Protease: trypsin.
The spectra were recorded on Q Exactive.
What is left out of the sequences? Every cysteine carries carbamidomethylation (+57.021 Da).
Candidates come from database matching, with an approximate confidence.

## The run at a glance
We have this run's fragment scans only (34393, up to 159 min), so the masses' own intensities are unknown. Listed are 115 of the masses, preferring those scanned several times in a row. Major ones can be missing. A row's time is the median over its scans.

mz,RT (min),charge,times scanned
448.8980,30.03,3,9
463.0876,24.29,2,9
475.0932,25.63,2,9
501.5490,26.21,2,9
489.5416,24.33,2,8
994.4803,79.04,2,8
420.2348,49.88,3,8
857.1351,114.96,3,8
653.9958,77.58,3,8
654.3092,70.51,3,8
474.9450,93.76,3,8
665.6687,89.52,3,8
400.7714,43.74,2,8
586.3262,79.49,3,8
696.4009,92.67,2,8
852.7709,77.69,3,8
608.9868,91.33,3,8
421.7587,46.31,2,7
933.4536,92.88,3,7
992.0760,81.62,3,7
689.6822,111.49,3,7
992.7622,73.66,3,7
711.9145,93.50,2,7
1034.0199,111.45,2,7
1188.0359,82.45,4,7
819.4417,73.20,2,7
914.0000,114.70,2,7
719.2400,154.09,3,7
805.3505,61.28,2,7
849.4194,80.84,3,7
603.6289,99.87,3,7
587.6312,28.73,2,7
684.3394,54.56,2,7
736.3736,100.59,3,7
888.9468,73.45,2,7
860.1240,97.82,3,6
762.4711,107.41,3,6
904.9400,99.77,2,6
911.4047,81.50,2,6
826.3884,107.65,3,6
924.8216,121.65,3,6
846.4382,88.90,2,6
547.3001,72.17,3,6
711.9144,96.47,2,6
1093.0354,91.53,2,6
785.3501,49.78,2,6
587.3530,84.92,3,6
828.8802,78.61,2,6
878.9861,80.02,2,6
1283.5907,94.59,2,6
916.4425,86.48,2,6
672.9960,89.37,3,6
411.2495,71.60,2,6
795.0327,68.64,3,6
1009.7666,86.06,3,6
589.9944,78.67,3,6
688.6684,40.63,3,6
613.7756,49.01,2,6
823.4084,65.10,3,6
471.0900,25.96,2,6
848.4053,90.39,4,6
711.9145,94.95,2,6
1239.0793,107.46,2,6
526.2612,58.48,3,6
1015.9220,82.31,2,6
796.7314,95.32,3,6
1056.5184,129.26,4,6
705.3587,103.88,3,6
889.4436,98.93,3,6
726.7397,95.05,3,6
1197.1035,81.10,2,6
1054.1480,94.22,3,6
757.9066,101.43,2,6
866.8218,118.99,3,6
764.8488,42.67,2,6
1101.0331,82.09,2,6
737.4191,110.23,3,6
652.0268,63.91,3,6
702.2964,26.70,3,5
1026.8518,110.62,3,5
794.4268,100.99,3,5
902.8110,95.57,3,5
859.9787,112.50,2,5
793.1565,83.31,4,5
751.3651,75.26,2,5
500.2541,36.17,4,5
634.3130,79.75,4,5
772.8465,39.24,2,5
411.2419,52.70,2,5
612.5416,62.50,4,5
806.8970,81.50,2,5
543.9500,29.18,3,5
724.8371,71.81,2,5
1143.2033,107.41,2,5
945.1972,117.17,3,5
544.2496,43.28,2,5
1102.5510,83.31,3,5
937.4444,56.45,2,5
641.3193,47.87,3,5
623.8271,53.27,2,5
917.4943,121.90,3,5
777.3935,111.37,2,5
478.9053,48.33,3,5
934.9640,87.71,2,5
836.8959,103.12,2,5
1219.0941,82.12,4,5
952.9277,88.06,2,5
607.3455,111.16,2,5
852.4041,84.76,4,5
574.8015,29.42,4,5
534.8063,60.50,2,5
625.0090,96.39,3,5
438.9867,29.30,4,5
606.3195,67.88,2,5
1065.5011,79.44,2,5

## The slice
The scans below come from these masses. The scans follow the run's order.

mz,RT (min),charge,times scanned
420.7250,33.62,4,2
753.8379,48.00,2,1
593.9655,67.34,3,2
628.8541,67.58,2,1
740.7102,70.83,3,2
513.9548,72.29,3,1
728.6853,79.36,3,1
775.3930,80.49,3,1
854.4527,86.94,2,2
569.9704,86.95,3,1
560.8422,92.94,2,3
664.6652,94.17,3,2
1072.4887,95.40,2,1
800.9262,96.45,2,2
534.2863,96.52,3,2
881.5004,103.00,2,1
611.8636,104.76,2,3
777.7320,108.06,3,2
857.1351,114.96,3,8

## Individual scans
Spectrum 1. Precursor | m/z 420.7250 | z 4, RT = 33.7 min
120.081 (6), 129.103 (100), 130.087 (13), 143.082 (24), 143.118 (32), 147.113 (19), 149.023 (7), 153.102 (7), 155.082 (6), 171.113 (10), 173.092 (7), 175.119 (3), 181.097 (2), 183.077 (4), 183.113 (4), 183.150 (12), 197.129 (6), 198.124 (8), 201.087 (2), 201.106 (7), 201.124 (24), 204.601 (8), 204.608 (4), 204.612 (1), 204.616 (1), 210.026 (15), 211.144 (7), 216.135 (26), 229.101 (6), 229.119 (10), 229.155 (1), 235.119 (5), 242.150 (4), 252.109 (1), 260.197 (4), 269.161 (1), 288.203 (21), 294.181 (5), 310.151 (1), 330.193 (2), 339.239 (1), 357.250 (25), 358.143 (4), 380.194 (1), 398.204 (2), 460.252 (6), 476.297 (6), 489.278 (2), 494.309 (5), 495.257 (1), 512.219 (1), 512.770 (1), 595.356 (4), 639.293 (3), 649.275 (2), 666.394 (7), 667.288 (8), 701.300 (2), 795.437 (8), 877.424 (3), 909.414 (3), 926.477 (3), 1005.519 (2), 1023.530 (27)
Ion assignments: 147.113 (y1 +K); 260.197 (y2 +I); 357.250 (y3 +P); 494.309 (y4 +H); 595.356 (y5 +T); 666.394 (y6 +A); 795.437 (y7 +E); 926.477 (y8 +M); 1023.530 (y9 +P); 143.082 (b2 +AA); 242.150 (b3 +V); 129.103 (y1-H2O); 130.087 (y1-NH3); 339.239 (y3-H2O); 476.297 (y4-H2O); 1005.519 (y9-H2O); 310.151 (internal-ATH); 358.143 (internal-PME); 667.288 (internal-PMEATH)
Peptide matches:
- AAVEASKPMEATHPIK 0.99

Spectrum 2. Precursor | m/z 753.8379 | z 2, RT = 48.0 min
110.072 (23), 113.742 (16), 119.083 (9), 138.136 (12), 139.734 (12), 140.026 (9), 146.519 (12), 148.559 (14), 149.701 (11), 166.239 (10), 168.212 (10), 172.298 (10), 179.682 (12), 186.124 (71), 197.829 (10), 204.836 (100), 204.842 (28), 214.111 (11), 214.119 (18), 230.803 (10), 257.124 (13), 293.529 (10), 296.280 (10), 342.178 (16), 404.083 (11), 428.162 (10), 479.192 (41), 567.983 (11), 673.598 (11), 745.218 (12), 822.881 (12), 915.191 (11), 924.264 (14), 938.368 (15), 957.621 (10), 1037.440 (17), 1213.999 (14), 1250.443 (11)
Ion assignments: 479.192 (y4); 938.368 (y8); 1037.440 (y9 +V); 214.119 (b2 +NV); 342.178 (b3 +Q); 186.124 (a2)
Peptide matches:
- NVQQVECAVCGDK 0.90

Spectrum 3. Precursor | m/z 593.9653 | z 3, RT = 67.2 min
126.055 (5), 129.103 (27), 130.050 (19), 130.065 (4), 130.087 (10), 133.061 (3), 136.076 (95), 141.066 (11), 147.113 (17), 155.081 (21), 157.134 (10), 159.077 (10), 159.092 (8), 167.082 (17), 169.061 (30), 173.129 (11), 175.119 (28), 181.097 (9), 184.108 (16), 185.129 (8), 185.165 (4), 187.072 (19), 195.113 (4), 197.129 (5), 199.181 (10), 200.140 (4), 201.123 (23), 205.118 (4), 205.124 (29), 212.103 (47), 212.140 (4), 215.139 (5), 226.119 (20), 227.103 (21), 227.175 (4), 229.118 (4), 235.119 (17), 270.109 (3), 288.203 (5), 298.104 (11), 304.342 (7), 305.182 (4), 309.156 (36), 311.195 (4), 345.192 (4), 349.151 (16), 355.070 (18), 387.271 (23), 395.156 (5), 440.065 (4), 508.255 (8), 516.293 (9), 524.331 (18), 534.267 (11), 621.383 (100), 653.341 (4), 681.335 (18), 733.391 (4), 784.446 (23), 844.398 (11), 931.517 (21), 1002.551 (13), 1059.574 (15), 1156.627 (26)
Ion assignments: 175.119 (y1 +R); 288.203 (y2 +L); 387.271 (y3 +V); 524.331 (y4 +H); 621.383 (y5 +P); 311.195 (y5²⁺); 784.446 (y6 +Y); 931.517 (y7 +F); 1002.551 (y8 +A); 1059.574 (y9 +G); 1156.627 (y10 +P); 187.072 (b2 +EG); 169.061 (b2-H2O); 298.104 (b3-H2O); 395.156 (b4-H2O); 159.077 (a2); 155.081 (internal-PG); 184.108 (internal-PN-CO); 195.113 (internal-PP); 212.103 (internal-PN); 226.119 (internal-PGA); 227.103 (internal-EP); 235.119 (internal-PH); 309.156 (internal-PPN); 534.267 (internal-PPNPGA); 136.076 (Imm-Y)
Peptide matches:
- EGEPPNPGAFYPHVLR 0.99

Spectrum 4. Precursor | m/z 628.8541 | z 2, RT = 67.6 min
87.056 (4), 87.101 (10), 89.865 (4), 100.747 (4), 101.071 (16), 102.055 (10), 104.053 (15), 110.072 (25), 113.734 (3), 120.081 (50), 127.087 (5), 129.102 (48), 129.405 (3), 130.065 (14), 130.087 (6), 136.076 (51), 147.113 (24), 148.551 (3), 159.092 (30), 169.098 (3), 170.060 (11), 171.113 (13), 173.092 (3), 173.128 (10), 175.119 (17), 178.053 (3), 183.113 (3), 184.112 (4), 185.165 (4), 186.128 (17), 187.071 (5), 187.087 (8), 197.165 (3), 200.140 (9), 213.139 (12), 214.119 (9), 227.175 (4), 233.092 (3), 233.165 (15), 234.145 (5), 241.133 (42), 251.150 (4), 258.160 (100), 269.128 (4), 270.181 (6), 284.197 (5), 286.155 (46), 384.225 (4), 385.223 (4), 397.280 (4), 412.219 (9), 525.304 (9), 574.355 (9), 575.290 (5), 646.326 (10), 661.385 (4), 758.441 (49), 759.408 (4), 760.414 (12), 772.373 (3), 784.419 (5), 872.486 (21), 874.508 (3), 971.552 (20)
Ion assignments: 147.113 (y1 +K); 234.145 (y2 +S); 574.355 (y6); 661.385 (y7 +S); 758.441 (y8 +P); 872.486 (y9 +N); 971.552 (y10 +V); 286.155 (b2 +WV); 385.223 (b3 +V); 129.102 (y1-H2O); 130.087 (y1-NH3); 258.160 (a2); 284.197 (internal-GLI); 412.219 (internal-PSGGL); 525.304 (internal-PSGGLI); 87.056 (Imm-N); 159.092 (Imm-W)
Peptide matches:
- WVVNPSGGLISK 0.99

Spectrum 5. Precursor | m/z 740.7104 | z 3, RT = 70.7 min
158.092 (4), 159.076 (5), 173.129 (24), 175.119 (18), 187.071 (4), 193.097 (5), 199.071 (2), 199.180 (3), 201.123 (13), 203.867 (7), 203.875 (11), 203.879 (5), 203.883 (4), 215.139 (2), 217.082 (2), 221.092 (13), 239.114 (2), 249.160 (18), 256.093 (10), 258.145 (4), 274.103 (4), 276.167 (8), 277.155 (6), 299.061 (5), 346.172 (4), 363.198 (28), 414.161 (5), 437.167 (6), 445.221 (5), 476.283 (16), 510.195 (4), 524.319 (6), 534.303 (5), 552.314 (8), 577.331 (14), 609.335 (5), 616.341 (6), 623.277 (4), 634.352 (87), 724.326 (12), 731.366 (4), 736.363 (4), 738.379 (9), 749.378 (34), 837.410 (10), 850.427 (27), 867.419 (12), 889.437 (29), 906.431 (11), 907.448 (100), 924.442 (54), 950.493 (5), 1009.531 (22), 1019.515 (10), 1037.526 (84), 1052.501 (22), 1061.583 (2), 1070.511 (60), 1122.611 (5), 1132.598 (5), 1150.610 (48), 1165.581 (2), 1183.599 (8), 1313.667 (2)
Ion assignments: 175.119 (y1 +R); 276.167 (y2 +T); 363.198 (y3 +S); 476.283 (y4 +I); 577.331 (y5 +T); 634.352 (y6 +G); 749.378 (y7 +D); 850.427 (y8 +T); 907.448 (y9 +G); 1070.511 (y10 +Y); 1183.599 (y11 +L); 201.123 (b2 +SI); 552.314 (b5 +LTH); 609.335 (b6 +G); 738.379 (b7 +E); 867.419 (b8 +E); 924.442 (b9 +G); 1037.526 (b10 +L); 1150.610 (b11 +L); 1313.667 (b12 +Y); 158.092 (y1-NH3); 346.172 (y3-NH3); 616.341 (y6-H2O); 731.366 (y7-H2O); 889.437 (y9-H2O); 445.221 (y9-H2O²⁺); 1052.501 (y10-H2O); 1165.581 (y11-H2O); 534.303 (b5-H2O); 906.431 (b9-H2O); 1019.515 (b10-H2O); 1132.598 (b11-H2O); 173.129 (a2); 524.319 (a5); 1009.531 (a10); 1122.611 (a11); 159.076 (internal-GT); 187.071 (internal-GE); 193.097 (internal-YG-CO); 199.071 (internal-TD-H2O); 215.139 (internal-LT); 217.082 (internal-TD); 221.092 (internal-YG); 239.114 (internal-TH); 249.160 (internal-LY-CO); 256.093 (internal-GTD-H2O); 274.103 (internal-GTD); 277.155 (internal-LY); 437.167 (internal-YGTD)
Peptide matches:
- SILTHGEEGLLYGTDGTISTR 0.99

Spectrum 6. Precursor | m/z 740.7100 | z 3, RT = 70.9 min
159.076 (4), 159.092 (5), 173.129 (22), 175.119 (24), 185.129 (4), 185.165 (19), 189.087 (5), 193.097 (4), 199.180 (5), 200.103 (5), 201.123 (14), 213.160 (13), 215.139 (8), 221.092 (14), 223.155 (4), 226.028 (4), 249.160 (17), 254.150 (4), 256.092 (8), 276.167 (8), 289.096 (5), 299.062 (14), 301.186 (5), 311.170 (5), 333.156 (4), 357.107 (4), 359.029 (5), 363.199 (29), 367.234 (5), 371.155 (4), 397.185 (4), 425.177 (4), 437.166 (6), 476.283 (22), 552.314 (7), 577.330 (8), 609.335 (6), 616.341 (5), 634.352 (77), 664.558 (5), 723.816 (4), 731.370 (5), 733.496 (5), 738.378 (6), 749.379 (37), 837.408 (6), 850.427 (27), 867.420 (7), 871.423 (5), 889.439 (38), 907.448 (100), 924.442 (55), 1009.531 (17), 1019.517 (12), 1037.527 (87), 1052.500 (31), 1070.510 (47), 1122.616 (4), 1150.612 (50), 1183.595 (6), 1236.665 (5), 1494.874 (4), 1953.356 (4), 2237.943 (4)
The same precursor as scan 5 and at about the same time. The peaks in common include scan 5's y4, y5, y6, y7, y8, y9, y10 and y11.
Ion assignments: 175.119 (y1 +R); 276.167 (y2 +T); 363.199 (y3 +S); 476.283 (y4 +I); 577.330 (y5 +T); 634.352 (y6 +G); 749.379 (y7 +D); 850.427 (y8 +T); 907.448 (y9 +G); 1070.510 (y10 +Y); 1183.595 (y11 +L); 201.123 (b2 +SI); 552.314 (b5 +LTH); 609.335 (b6 +G); 738.378 (b7 +E); 867.420 (b8 +E); 924.442 (b9 +G); 1037.527 (b10 +L); 1150.612 (b11 +L); 616.341 (y6-H2O); 731.370 (y7-H2O); 889.439 (y9-H2O); 1052.500 (y10-H2O); 1019.517 (b10-H2O); 173.129 (a2); 1009.531 (a10); 1122.616 (a11); 159.076 (internal-GT); 189.087 (internal-ST); 193.097 (internal-YG-CO); 215.139 (internal-LT); 221.092 (internal-YG); 425.177 (internal-THGE); 437.166 (internal-YGTD)
Peptide matches:
- SILTHGEEGLLYGTDGTISTR 0.99

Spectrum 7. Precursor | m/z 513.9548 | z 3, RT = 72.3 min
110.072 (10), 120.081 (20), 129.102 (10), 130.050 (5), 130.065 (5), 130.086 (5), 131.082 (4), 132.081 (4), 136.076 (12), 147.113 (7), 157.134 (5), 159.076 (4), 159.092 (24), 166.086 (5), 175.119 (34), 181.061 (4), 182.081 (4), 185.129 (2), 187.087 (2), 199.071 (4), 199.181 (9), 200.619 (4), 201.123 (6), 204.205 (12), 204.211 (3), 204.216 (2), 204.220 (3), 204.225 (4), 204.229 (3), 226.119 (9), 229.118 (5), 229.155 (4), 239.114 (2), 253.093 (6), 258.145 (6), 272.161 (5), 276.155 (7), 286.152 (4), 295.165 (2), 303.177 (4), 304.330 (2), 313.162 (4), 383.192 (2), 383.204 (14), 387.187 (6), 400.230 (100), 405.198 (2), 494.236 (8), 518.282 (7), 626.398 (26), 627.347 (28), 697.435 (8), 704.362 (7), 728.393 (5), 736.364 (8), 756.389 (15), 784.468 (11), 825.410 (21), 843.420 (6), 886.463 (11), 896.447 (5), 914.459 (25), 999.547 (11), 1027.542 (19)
Ion assignments: 175.119 (y1 +R); 303.177 (y2 +Q); 400.230 (y3 +P); 200.619 (y3²⁺); 626.398 (y5 +LI); 697.435 (y6 +A); 784.468 (y7 +S); 627.347 (b5); 756.389 (b6 +E); 843.420 (b7 +S); 914.459 (b8 +A); 1027.542 (b9 +L); 286.152 (y2-NH3); 383.204 (y3-NH3); 825.410 (b7-H2O); 896.447 (b8-H2O); 728.393 (a6); 886.463 (a8); 999.547 (a9); 131.082 (internal-SA-CO); 157.134 (internal-AL-CO); 159.076 (internal-SA); 185.129 (internal-AL); 201.123 (internal-DL-CO); 226.119 (internal-PQ); 229.118 (internal-DL); 272.161 (internal-SAL)
Peptide matches:
- RLEDLESALIPQR 0.99

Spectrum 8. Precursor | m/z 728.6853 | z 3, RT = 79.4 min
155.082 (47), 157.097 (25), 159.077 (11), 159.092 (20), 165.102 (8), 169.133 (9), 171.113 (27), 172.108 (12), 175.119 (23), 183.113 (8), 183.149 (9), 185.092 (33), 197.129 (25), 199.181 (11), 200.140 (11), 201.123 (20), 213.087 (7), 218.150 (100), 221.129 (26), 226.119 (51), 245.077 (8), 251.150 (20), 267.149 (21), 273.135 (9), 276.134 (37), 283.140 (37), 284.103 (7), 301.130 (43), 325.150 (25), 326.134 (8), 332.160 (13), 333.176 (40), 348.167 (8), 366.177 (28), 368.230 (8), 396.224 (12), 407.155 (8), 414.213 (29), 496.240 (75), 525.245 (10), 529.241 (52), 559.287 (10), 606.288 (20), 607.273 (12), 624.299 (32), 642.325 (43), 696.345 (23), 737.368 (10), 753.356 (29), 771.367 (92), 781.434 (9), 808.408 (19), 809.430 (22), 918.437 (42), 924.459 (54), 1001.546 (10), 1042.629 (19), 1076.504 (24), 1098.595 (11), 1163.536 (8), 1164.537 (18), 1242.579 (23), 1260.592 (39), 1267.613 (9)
Ion assignments: 218.150 (y2 +AK); 333.176 (y3 +D); 496.240 (y4 +Y); 624.299 (y5 +Q); 771.367 (y6 +F); 918.437 (y7 +F); 1076.504 (y9 +GT); 1163.536 (y10 +S); 1260.592 (y11 +P); 155.082 (b2 +GP); 283.140 (b3 +Q); 396.224 (b4 +L); 559.287 (b5 +Y); 696.345 (b6 +H); 809.430 (b7 +L); 924.459 (b8 +D); 200.140 (y2-H2O); 201.123 (y2-NH3); 606.288 (y5-H2O); 607.273 (y5-NH3); 753.356 (y6-H2O); 1242.579 (y11-H2O); 368.230 (a4); 781.434 (a7); 157.097 (internal-PS-CO); 159.077 (internal-GT); 185.092 (internal-PS); 213.087 (internal-DP); 226.119 (internal-PQ); 251.150 (internal-HL); 273.135 (internal-YH-CO); 276.134 (internal-FQ); 301.130 (internal-YH); 366.177 (internal-HLD); 407.155 (internal-QYD); 414.213 (internal-LYH); 529.241 (internal-YHLD)
Peptide matches:
- GPQLYHLDPSGTFFQYDAK 0.99

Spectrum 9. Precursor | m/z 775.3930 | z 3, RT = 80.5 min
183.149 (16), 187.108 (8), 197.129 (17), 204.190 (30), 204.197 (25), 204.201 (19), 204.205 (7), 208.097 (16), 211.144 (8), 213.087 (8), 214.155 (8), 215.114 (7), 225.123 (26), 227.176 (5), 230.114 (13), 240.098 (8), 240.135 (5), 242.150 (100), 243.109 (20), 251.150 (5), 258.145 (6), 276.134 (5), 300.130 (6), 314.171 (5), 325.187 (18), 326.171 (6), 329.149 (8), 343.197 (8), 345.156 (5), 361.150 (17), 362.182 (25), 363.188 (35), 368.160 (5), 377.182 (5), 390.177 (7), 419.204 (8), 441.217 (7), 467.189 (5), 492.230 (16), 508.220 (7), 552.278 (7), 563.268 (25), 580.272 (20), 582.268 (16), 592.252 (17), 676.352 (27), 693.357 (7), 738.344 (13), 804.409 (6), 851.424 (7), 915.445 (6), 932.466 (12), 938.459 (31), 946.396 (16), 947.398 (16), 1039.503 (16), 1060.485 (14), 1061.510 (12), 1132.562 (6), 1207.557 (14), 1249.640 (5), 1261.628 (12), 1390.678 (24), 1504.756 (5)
Ion assignments: 363.188 (y3 +SEK); 492.230 (y4 +E); 563.268 (y5 +A); 676.352 (y6 +L); 804.409 (y7 +Q); 932.466 (y8 +Q); 1061.510 (y9 +E); 1261.628 (y11 +SL); 1390.678 (y12 +E); 242.150 (b2 +LQ); 258.145 (y2-H2O); 915.445 (y8-NH3); 225.123 (b2-NH3); 1132.562 (b10-H2O); 214.155 (a2); 314.171 (internal-LAE); 467.189 (internal-AEEH)
Peptide matches:
- LQLAEEHIESLEQQLAESEK 0.99

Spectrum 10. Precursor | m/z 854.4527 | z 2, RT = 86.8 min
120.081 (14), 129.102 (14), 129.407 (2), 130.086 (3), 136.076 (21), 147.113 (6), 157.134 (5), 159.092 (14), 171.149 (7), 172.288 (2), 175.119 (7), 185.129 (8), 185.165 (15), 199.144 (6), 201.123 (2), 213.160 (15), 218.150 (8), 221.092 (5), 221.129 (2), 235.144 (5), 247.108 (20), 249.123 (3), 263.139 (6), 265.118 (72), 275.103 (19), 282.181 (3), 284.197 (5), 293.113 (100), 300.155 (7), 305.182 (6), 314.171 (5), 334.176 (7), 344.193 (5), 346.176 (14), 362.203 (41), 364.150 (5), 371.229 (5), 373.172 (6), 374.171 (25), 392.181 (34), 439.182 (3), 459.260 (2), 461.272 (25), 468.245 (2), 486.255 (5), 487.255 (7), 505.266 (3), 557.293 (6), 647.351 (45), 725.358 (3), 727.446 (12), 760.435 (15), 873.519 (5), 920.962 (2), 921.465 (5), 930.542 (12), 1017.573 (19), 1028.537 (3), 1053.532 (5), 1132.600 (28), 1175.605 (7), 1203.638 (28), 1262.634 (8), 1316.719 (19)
Ion assignments: 147.113 (y1 +K); 218.150 (y2 +A); 305.182 (y3 +S); 362.203 (y4 +G); 461.272 (y5 +V); 647.351 (y6 +W); 760.435 (y7 +I); 873.519 (y8 +L); 930.542 (y9 +G); 1017.573 (y10 +S); 1132.600 (y11 +D); 1203.638 (y12 +A); 1316.719 (y13 +L); 293.113 (b2 +EY); 392.181 (b3 +V); 505.266 (b4 +L); 129.102 (y1-H2O); 130.086 (y1-NH3); 201.123 (y2-NH3); 344.193 (y4-H2O); 275.103 (b2-H2O); 374.171 (b3-H2O); 487.255 (b4-H2O); 265.118 (a2); 157.134 (internal-LA-CO); 185.129 (internal-LA); 185.165 (internal-VL-CO); 213.160 (internal-VL); 235.144 (internal-YV-CO); 263.139 (internal-YV); 284.197 (internal-VLA); 300.155 (internal-LAD); 371.229 (internal-SGLI); 373.172 (internal-DSGL); 136.076 (Imm-Y); 159.092 (Imm-W)
Peptide matches:
- EYVLADSGLIWVGSAK 0.99

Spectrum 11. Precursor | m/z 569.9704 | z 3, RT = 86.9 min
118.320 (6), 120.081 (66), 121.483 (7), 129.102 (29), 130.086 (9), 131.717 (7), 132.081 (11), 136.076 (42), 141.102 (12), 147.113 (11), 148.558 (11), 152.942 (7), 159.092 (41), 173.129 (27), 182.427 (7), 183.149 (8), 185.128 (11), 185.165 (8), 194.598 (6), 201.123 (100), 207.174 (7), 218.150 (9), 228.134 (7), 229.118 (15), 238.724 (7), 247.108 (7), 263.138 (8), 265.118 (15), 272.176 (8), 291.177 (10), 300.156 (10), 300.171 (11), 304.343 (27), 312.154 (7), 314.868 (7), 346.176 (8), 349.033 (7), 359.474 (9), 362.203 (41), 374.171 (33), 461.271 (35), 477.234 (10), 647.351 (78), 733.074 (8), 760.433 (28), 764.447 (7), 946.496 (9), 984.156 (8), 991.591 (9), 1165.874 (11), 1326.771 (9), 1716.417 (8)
The same neutral mass as scan 10, in a different charge state and at about the same time. The peaks in common include that scan's y1, y2, y4, y5, y6 and y7.
Ion assignments: 147.113 (y1 +K); 218.150 (y2 +A); 362.203 (y4 +GS); 461.271 (y5 +V); 647.351 (y6 +W); 760.433 (y7 +I); 129.102 (y1-H2O); 130.086 (y1-NH3); 201.123 (y2-NH3); 374.171 (b3-H2O); 265.118 (a2); 185.128 (internal-LA); 263.138 (internal-YV); 272.176 (internal-IW-CO); 300.156 (internal-LAD); 300.171 (internal-IW); 136.076 (Imm-Y); 159.092 (Imm-W)
Peptide matches:
- EYVLADSGLIWVGSAK 0.90

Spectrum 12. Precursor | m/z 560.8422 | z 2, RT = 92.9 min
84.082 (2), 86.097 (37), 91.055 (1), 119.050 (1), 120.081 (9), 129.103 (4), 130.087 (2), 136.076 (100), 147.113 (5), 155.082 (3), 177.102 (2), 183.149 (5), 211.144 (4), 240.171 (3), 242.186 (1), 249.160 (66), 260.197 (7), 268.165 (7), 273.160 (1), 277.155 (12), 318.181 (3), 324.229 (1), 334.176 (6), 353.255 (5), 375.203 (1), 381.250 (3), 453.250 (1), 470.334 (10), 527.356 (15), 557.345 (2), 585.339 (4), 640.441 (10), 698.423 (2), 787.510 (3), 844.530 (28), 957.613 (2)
Ion assignments: 147.113 (y1 +K); 260.197 (y2 +L); 470.334 (y4 +PI); 527.356 (y5 +G); 640.441 (y6 +L); 787.510 (y7 +F); 844.530 (y8 +G); 957.613 (y9 +L); 277.155 (b2 +YL); 334.176 (b3 +G); 129.103 (y1-H2O); 130.087 (y1-NH3); 242.186 (y2-H2O); 249.160 (a2); 155.082 (internal-GP); 183.149 (internal-PI-CO); 211.144 (internal-PI); 268.165 (internal-LGP); 318.181 (internal-LGF); 324.229 (internal-PIL); 375.203 (internal-GFLG); 381.250 (internal-LGPI); 84.082 (Imm-K-NH3); 86.097 (Imm-L/I); 120.081 (Imm-F); 136.076 (Imm-Y)
Peptide matches:
- YLGFLGPILK 0.99

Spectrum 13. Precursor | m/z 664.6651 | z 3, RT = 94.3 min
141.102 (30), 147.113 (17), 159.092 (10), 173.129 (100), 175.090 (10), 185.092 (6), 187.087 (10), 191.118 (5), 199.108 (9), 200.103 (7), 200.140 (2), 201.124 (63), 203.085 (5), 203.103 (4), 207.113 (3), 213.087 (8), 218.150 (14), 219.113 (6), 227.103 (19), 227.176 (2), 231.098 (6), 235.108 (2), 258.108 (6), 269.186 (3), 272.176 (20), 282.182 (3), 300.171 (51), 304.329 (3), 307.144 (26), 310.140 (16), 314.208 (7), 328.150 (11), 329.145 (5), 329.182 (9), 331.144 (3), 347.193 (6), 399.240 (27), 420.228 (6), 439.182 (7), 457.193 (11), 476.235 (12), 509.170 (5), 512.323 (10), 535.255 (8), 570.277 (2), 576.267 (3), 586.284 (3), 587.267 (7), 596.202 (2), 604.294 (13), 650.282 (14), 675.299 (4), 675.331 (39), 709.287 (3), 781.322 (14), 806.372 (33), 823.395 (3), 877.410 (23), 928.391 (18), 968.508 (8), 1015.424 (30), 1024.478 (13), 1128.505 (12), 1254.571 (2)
Ion assignments: 147.113 (y1 +K); 218.150 (y2 +A); 347.193 (y3 +E); 476.235 (y4 +E); 604.294 (y5 +Q); 675.331 (y6 +A); 806.372 (y7 +M); 877.410 (y8 +A); 1024.478 (y9 +F); 1254.571 (y11 +TE); 300.171 (b2 +LW); 399.240 (b3 +V); 512.323 (b4 +L); 968.508 (b8); 200.140 (y2-H2O); 201.124 (y2-NH3); 329.182 (y3-H2O); 586.284 (y5-H2O); 587.267 (y5-NH3); 272.176 (a2); 175.090 (internal-AM-CO); 191.118 (internal-FA-CO); 199.108 (internal-PE-CO); 200.103 (internal-AQ); 203.085 (internal-AM); 203.103 (internal-ET-CO); 213.087 (internal-ET-H2O); 219.113 (internal-FA); 227.103 (internal-PE); 231.098 (internal-ET); 258.108 (internal-QE); 310.140 (internal-PET-H2O); 328.150 (internal-PET); 329.145 (internal-AQE); 331.144 (internal-MAQ); 457.193 (internal-PETE); 675.299 (internal-PETEFA); 159.092 (Imm-W)
Peptide matches:
- LWVLPETEFAMAQEEAK 0.99

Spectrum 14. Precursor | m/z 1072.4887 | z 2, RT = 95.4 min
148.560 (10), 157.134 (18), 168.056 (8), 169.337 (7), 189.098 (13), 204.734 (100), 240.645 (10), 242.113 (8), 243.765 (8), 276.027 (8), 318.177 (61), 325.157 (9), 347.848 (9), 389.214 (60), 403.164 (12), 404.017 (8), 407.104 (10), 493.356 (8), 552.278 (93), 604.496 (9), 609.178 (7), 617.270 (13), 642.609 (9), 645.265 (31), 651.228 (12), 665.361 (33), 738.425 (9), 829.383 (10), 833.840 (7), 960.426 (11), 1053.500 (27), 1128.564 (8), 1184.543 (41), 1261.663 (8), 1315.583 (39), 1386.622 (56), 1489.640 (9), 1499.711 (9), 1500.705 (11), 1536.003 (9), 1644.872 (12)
Ion assignments: 318.177 (y3 +GNK); 389.214 (y4 +A); 552.278 (y5 +Y); 665.361 (y6 +I); 1053.500 (y9 +CDI); 1184.543 (y10 +M); 1315.583 (y11 +M); 1386.622 (y12 +A); 1499.711 (y13 +L); 645.265 (b7); 829.383 (b9 +LA); 960.426 (b10 +M); 157.134 (a2); 617.270 (a7); 403.164 (internal-CEL); 407.104 (internal-MCD); 1500.705 (y13 M+1)
Peptide matches:
- ALGGGCELAMMCDIIYAGNK 0.90

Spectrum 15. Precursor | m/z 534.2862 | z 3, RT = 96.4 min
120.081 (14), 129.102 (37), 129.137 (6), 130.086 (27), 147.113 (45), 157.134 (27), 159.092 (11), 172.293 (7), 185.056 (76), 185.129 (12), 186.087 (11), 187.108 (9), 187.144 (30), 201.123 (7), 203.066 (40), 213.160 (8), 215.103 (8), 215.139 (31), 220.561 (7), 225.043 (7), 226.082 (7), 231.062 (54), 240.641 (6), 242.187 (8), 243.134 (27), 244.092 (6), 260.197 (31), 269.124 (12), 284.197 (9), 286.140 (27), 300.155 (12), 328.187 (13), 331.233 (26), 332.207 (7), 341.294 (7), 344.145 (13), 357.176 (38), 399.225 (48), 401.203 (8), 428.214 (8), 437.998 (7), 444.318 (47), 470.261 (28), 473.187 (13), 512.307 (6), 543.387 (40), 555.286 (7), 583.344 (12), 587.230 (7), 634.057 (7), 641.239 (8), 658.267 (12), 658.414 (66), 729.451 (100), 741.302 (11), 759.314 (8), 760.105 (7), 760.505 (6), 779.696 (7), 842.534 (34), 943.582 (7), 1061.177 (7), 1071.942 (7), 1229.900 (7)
Ion assignments: 147.113 (y1 +K); 260.197 (y2 +L); 331.233 (y3 +A); 444.318 (y4 +L); 543.387 (y5 +V); 658.414 (y6 +D); 729.451 (y7 +A); 842.534 (y8 +L); 943.582 (y9 +T); 231.062 (b2 +DD); 344.145 (b3 +L); 473.187 (b4 +E); 587.230 (b5 +N); 658.267 (b6 +A); 759.314 (b7 +T); 129.102 (y1-H2O); 130.086 (y1-NH3); 242.187 (y2-H2O); 641.239 (b6-NH3); 741.302 (b7-H2O); 203.066 (a2); 157.134 (internal-LA-CO); 185.129 (internal-LA); 186.087 (internal-NA); 187.108 (internal-DV-CO); 187.144 (internal-TL-CO); 213.160 (internal-VL); 215.103 (internal-DV); 215.139 (internal-TL); 226.082 (internal-EN-H2O); 243.134 (internal-LE); 244.092 (internal-EN); 284.197 (internal-VLA); 286.140 (internal-ADV); 300.155 (internal-LAD); 328.187 (internal-DVL); 357.176 (internal-LEN); 399.225 (internal-LADV); 401.203 (internal-TLAD); 428.214 (internal-LENA)
Peptide matches:
- DDLENATLADVLALK 0.99

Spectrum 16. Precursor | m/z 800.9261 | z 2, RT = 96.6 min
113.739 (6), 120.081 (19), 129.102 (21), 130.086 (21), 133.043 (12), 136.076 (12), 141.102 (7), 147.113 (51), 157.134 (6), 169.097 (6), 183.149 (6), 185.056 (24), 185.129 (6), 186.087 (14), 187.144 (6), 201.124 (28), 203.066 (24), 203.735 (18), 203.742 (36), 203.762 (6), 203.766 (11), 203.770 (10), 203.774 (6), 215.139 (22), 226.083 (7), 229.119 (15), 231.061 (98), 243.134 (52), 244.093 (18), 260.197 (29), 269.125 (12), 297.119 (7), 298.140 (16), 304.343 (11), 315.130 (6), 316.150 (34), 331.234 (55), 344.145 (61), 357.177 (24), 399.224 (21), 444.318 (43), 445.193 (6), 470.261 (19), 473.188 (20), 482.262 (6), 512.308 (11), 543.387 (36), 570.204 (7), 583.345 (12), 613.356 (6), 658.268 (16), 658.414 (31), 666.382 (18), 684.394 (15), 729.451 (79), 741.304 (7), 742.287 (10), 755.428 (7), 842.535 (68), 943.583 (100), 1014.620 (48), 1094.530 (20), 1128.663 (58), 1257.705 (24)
Same neutral mass as scan 15, at another charge and at about the same time. The peaks in common include that scan's y2, y3, y4, y5, y6, y7, y8 and y9.
Ion assignments: 147.113 (y1 +K); 260.197 (y2 +L); 331.234 (y3 +A); 444.318 (y4 +L); 543.387 (y5 +V); 658.414 (y6 +D); 729.451 (y7 +A); 842.535 (y8 +L); 943.583 (y9 +T); 1014.620 (y10 +A); 1128.663 (y11 +N); 1257.705 (y12 +E); 231.061 (b2 +DD); 344.145 (b3 +L); 473.188 (b4 +E); 658.268 (b6 +NA); 129.102 (y1-H2O); 130.086 (y1-NH3); 570.204 (b5-NH3); 741.304 (b7-H2O); 742.287 (b7-NH3); 203.066 (a2); 316.150 (a3); 445.193 (a4); 157.134 (internal-LA-CO); 185.129 (internal-LA); 186.087 (internal-NA); 187.144 (internal-TL-CO); 201.124 (internal-DL-CO); 215.139 (internal-TL); 226.083 (internal-EN-H2O); 229.119 (internal-DL); 243.134 (internal-LE); 244.093 (internal-EN); 297.119 (internal-ENA-H2O); 315.130 (internal-ENA); 357.177 (internal-LEN); 399.224 (internal-LADV)
Peptide matches:
- DDLENATLADVLALK 0.99

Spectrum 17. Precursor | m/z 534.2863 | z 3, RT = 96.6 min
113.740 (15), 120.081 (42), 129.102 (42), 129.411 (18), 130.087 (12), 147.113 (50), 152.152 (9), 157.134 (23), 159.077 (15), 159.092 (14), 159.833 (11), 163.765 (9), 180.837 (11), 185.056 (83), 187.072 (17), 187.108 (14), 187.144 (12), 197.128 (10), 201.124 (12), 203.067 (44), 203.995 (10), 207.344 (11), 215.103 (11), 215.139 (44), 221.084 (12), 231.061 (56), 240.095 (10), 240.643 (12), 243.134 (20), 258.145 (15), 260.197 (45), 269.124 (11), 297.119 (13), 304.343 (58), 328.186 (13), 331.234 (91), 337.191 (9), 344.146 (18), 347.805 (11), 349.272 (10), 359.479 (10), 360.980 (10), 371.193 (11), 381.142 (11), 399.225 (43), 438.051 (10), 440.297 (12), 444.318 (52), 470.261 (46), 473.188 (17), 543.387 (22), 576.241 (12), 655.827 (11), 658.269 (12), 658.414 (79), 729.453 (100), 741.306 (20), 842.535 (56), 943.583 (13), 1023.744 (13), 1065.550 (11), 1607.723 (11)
The same precursor as scan 15 and at about the same time. Shared peaks include that scan's y2, y3, y4, y5, y6, y7, y8 and y9.
Ion assignments: 147.113 (y1 +K); 260.197 (y2 +L); 331.234 (y3 +A); 444.318 (y4 +L); 543.387 (y5 +V); 658.414 (y6 +D); 729.453 (y7 +A); 842.535 (y8 +L); 943.583 (y9 +T); 231.061 (b2 +DD); 344.146 (b3 +L); 473.188 (b4 +E); 658.269 (b6 +NA); 129.102 (y1-H2O); 130.087 (y1-NH3); 741.306 (b7-H2O); 203.067 (a2); 159.077 (internal-AD-CO); 187.072 (internal-AD); 187.108 (internal-DV-CO); 187.144 (internal-TL-CO); 197.128 (internal-TL-H2O); 215.103 (internal-DV); 215.139 (internal-TL); 243.134 (internal-LE); 328.186 (internal-DVL); 399.225 (internal-LADV)
Peptide matches:
- DDLENATLADVLALK 0.99

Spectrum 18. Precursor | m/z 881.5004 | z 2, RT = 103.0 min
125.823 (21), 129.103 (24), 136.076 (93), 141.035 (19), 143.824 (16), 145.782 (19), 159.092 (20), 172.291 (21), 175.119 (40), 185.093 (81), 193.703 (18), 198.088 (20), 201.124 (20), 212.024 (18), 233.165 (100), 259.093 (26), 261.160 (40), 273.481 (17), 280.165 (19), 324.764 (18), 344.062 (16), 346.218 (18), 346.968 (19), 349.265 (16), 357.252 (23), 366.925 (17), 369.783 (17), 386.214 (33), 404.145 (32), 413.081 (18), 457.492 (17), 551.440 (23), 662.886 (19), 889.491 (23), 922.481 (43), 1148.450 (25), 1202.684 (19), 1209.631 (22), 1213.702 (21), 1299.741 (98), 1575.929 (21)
Ion assignments: 175.119 (y1 +R); 386.214 (y3 +PN); 889.491 (y7); 1202.684 (y10 +SIL); 1299.741 (y11 +P); 261.160 (b2 +FL); 233.165 (a2); 136.076 (Imm-Y)
Peptide matches:
- FLTTPSILYNLLPNR 0.75
- something unlisted 0.25

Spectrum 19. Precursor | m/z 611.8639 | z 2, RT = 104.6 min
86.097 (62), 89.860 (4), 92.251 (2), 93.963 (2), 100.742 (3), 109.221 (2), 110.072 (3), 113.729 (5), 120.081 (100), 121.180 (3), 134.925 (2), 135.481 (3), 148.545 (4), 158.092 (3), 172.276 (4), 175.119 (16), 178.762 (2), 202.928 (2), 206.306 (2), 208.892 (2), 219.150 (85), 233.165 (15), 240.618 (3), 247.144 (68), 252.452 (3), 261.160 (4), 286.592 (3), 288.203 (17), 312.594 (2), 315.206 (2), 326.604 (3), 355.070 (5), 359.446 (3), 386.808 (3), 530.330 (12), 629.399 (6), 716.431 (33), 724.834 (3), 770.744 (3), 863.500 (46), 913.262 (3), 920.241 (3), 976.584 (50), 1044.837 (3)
Ion assignments: 175.119 (y1 +R); 288.203 (y2 +L); 530.330 (y4 +LE); 629.399 (y5 +V); 315.206 (y5²⁺); 716.431 (y6 +S); 863.500 (y7 +F); 976.584 (y8 +I); 247.144 (b2 +FV); 158.092 (y1-NH3); 219.150 (a2); 233.165 (internal-IF-CO); 261.160 (internal-IF); 86.097 (Imm-L/I); 120.081 (Imm-F)
Peptide matches:
- FVIFSVLELR 0.99

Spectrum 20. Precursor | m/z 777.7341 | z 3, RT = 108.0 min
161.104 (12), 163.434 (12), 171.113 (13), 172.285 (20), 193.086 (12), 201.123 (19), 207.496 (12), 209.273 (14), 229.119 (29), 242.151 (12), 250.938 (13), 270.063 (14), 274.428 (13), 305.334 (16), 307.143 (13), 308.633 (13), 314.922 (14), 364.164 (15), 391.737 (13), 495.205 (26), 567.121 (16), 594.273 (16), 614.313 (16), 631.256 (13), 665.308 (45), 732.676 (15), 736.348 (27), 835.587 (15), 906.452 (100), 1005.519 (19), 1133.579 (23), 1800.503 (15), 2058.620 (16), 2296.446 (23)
Ion assignments: 307.143 (y2 +CK); 364.164 (y3 +G); 495.205 (y4 +M); 594.273 (y5 +V); 665.308 (y6 +A); 736.348 (y7 +A); 906.452 (y9 +GL); 1005.519 (y10 +V); 1133.579 (y12 +GA); 229.119 (b2 +VE); 201.123 (a2); 171.113 (internal-AV); 242.151 (internal-LGA)
Peptide matches:
- VEPGSTTAVWGLGAVGLAAVMGCK 0.90

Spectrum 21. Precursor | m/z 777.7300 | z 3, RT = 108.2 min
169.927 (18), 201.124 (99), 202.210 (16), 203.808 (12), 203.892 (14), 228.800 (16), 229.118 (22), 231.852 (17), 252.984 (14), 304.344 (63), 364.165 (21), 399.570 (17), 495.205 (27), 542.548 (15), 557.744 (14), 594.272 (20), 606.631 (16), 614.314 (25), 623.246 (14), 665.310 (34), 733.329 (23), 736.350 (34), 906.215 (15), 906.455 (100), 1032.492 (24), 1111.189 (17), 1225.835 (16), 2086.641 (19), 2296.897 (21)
Same precursor as scan 20 and at about the same time. Shared peaks include that scan's b2, y3, y4, y5, y6, y7 and y9.
Ion assignments: 364.165 (y3 +GCK); 495.205 (y4 +M); 594.272 (y5 +V); 665.310 (y6 +A); 736.350 (y7 +A); 906.455 (y9 +GL); 229.118 (b2 +VE); 201.124 (a2)
Peptide matches:
- VEPGSTTAVWGLGAVGLAAVMGCK 0.90

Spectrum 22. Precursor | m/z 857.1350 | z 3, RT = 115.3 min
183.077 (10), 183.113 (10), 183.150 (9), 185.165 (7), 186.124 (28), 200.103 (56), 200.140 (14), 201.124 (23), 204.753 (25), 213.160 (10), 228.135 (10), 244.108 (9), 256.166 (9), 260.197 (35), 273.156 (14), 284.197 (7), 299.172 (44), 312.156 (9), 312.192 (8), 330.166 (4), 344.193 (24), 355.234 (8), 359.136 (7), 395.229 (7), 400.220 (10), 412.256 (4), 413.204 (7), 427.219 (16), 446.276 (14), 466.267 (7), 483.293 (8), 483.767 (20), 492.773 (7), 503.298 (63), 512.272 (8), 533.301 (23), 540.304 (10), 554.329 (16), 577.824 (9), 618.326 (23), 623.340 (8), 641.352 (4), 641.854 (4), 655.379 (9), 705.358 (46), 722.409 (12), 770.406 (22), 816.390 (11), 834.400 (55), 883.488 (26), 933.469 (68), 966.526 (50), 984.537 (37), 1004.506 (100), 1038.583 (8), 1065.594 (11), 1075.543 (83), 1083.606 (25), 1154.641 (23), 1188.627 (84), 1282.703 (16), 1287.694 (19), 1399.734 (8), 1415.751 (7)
Ion assignments: 260.197 (y2 +LK); 446.276 (y3 +W); 503.298 (y4 +G); 618.326 (y5 +D); 705.358 (y6 +S); 834.400 (y7 +E); 933.469 (y8 +V); 1004.506 (y9 +A); 1075.543 (y10 +A); 1188.627 (y11 +L); 1287.694 (y12 +V); 1415.751 (y13 +Q); 344.193 (b4); 554.329 (b6 +PI); 655.379 (b7 +T); 770.406 (b8 +D); 883.488 (b9 +L); 984.537 (b10 +T); 492.773 (b10²⁺); 1083.606 (b11 +V); 1154.641 (b12 +A); 577.824 (b12²⁺); 1282.703 (b13 +Q); 641.854 (b13²⁺); 816.390 (y7-H2O); 966.526 (b10-H2O); 483.767 (b10-H2O²⁺); 1065.594 (b11-H2O); 533.301 (b11-H2O²⁺); 183.113 (internal-TV-H2O); 185.165 (internal-VL-CO); 186.124 (internal-GK); 200.103 (internal-AQ); 200.140 (internal-QV-CO); 201.124 (internal-TV); 213.160 (internal-VL); 228.135 (internal-QV); 244.108 (internal-GW); 256.166 (internal-LAA); 273.156 (internal-SGK); 284.197 (internal-VLA); 299.172 (internal-VAQ); 312.156 (internal-ITD-H2O); 312.192 (internal-PIT); 330.166 (internal-ITD); 355.234 (internal-VLAA); 359.136 (internal-DGW); 400.220 (internal-TVAQ); 412.256 (internal-AQVL); 427.219 (internal-PITD); 540.304 (internal-PITDL); 641.352 (internal-PITDLT)
Peptide matches:
- ASGKPITDLTVAQVLAAVESDGWLK 0.99

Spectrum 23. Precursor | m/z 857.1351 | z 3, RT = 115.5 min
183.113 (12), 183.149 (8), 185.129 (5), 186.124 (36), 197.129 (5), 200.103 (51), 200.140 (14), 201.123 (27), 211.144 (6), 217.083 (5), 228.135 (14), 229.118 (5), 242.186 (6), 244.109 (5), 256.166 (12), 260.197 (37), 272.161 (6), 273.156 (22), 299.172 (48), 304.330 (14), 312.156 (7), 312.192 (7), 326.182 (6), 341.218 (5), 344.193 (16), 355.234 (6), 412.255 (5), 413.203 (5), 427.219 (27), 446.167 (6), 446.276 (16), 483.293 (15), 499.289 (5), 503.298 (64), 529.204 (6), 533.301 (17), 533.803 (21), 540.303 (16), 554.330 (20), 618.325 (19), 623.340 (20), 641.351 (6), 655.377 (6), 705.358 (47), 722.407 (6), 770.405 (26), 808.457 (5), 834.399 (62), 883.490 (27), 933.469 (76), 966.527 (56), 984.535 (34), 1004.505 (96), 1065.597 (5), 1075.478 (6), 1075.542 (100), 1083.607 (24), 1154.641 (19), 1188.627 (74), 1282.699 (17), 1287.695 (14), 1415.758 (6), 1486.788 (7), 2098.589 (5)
Same precursor as scan 22 and at about the same time. Shared peaks include scan 22's y6, y7, y8, y9, y10, y11, y12 and y13.
Ion assignments: 260.197 (y2 +LK); 446.276 (y3 +W); 503.298 (y4 +G); 618.325 (y5 +D); 705.358 (y6 +S); 834.399 (y7 +E); 933.469 (y8 +V); 1004.505 (y9 +A); 1075.542 (y10 +A); 1188.627 (y11 +L); 1287.695 (y12 +V); 1415.758 (y13 +Q); 1486.788 (y14 +A); 344.193 (b4); 554.330 (b6 +PI); 655.377 (b7 +T); 770.405 (b8 +D); 883.490 (b9 +L); 984.535 (b10 +T); 1083.607 (b11 +V); 1154.641 (b12 +A); 1282.699 (b13 +Q); 242.186 (y2-H2O); 326.182 (b4-H2O); 966.527 (b10-H2O); 1065.597 (b11-H2O); 533.301 (b11-H2O²⁺); 183.113 (internal-TV-H2O); 183.149 (internal-PI-CO); 185.129 (internal-LA); 186.124 (internal-GK); 200.103 (internal-AQ); 200.140 (internal-QV-CO); 201.123 (internal-TV); 211.144 (internal-PI); 217.083 (internal-TD); 228.135 (internal-QV); 229.118 (internal-DL); 244.109 (internal-GW); 256.166 (internal-LAA); 272.161 (internal-TVA); 273.156 (internal-SGK); 299.172 (internal-VAQ); 312.192 (internal-PIT); 341.218 (internal-QVL); 355.234 (internal-VLAA); 412.255 (internal-AQVL); 427.219 (internal-PITD); 446.167 (internal-SDGW); 540.303 (internal-PITDL); 641.351 (internal-PITDLT); 533.803 (b11-H2O²⁺ M+1)
Peptide matches:
- ASGKPITDLTVAQVLAAVESDGWLK 0.99

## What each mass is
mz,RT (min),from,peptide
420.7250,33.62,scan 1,AAVEASKPMEATHPIK
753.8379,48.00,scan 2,NVQQVECAVCGDK
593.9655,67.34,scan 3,EGEPPNPGAFYPHVLR
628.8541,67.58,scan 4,WVVNPSGGLISK
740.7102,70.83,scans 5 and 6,SILTHGEEGLLYGTDGTISTR
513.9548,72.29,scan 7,RLEDLESALIPQR
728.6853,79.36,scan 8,GPQLYHLDPSGTFFQYDAK
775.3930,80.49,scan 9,LQLAEEHIESLEQQLAESEK
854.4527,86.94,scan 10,EYVLADSGLIWVGSAK
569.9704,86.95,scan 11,EYVLADSGLIWVGSAK
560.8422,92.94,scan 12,YLGFLGPILK
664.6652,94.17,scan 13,LWVLPETEFAMAQEEAK
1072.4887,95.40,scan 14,ALGGGCELAMMCDIIYAGNK
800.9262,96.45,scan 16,DDLENATLADVLALK
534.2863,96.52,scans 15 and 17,DDLENATLADVLALK
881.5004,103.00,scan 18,FLTTPSILYNLLPNR (uncertain)
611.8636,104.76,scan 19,FVIFSVLELR
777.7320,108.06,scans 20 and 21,VEPGSTTAVWGLGAVGLAAVMGCK
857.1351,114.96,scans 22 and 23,ASGKPITDLTVAQVLAAVESDGWLK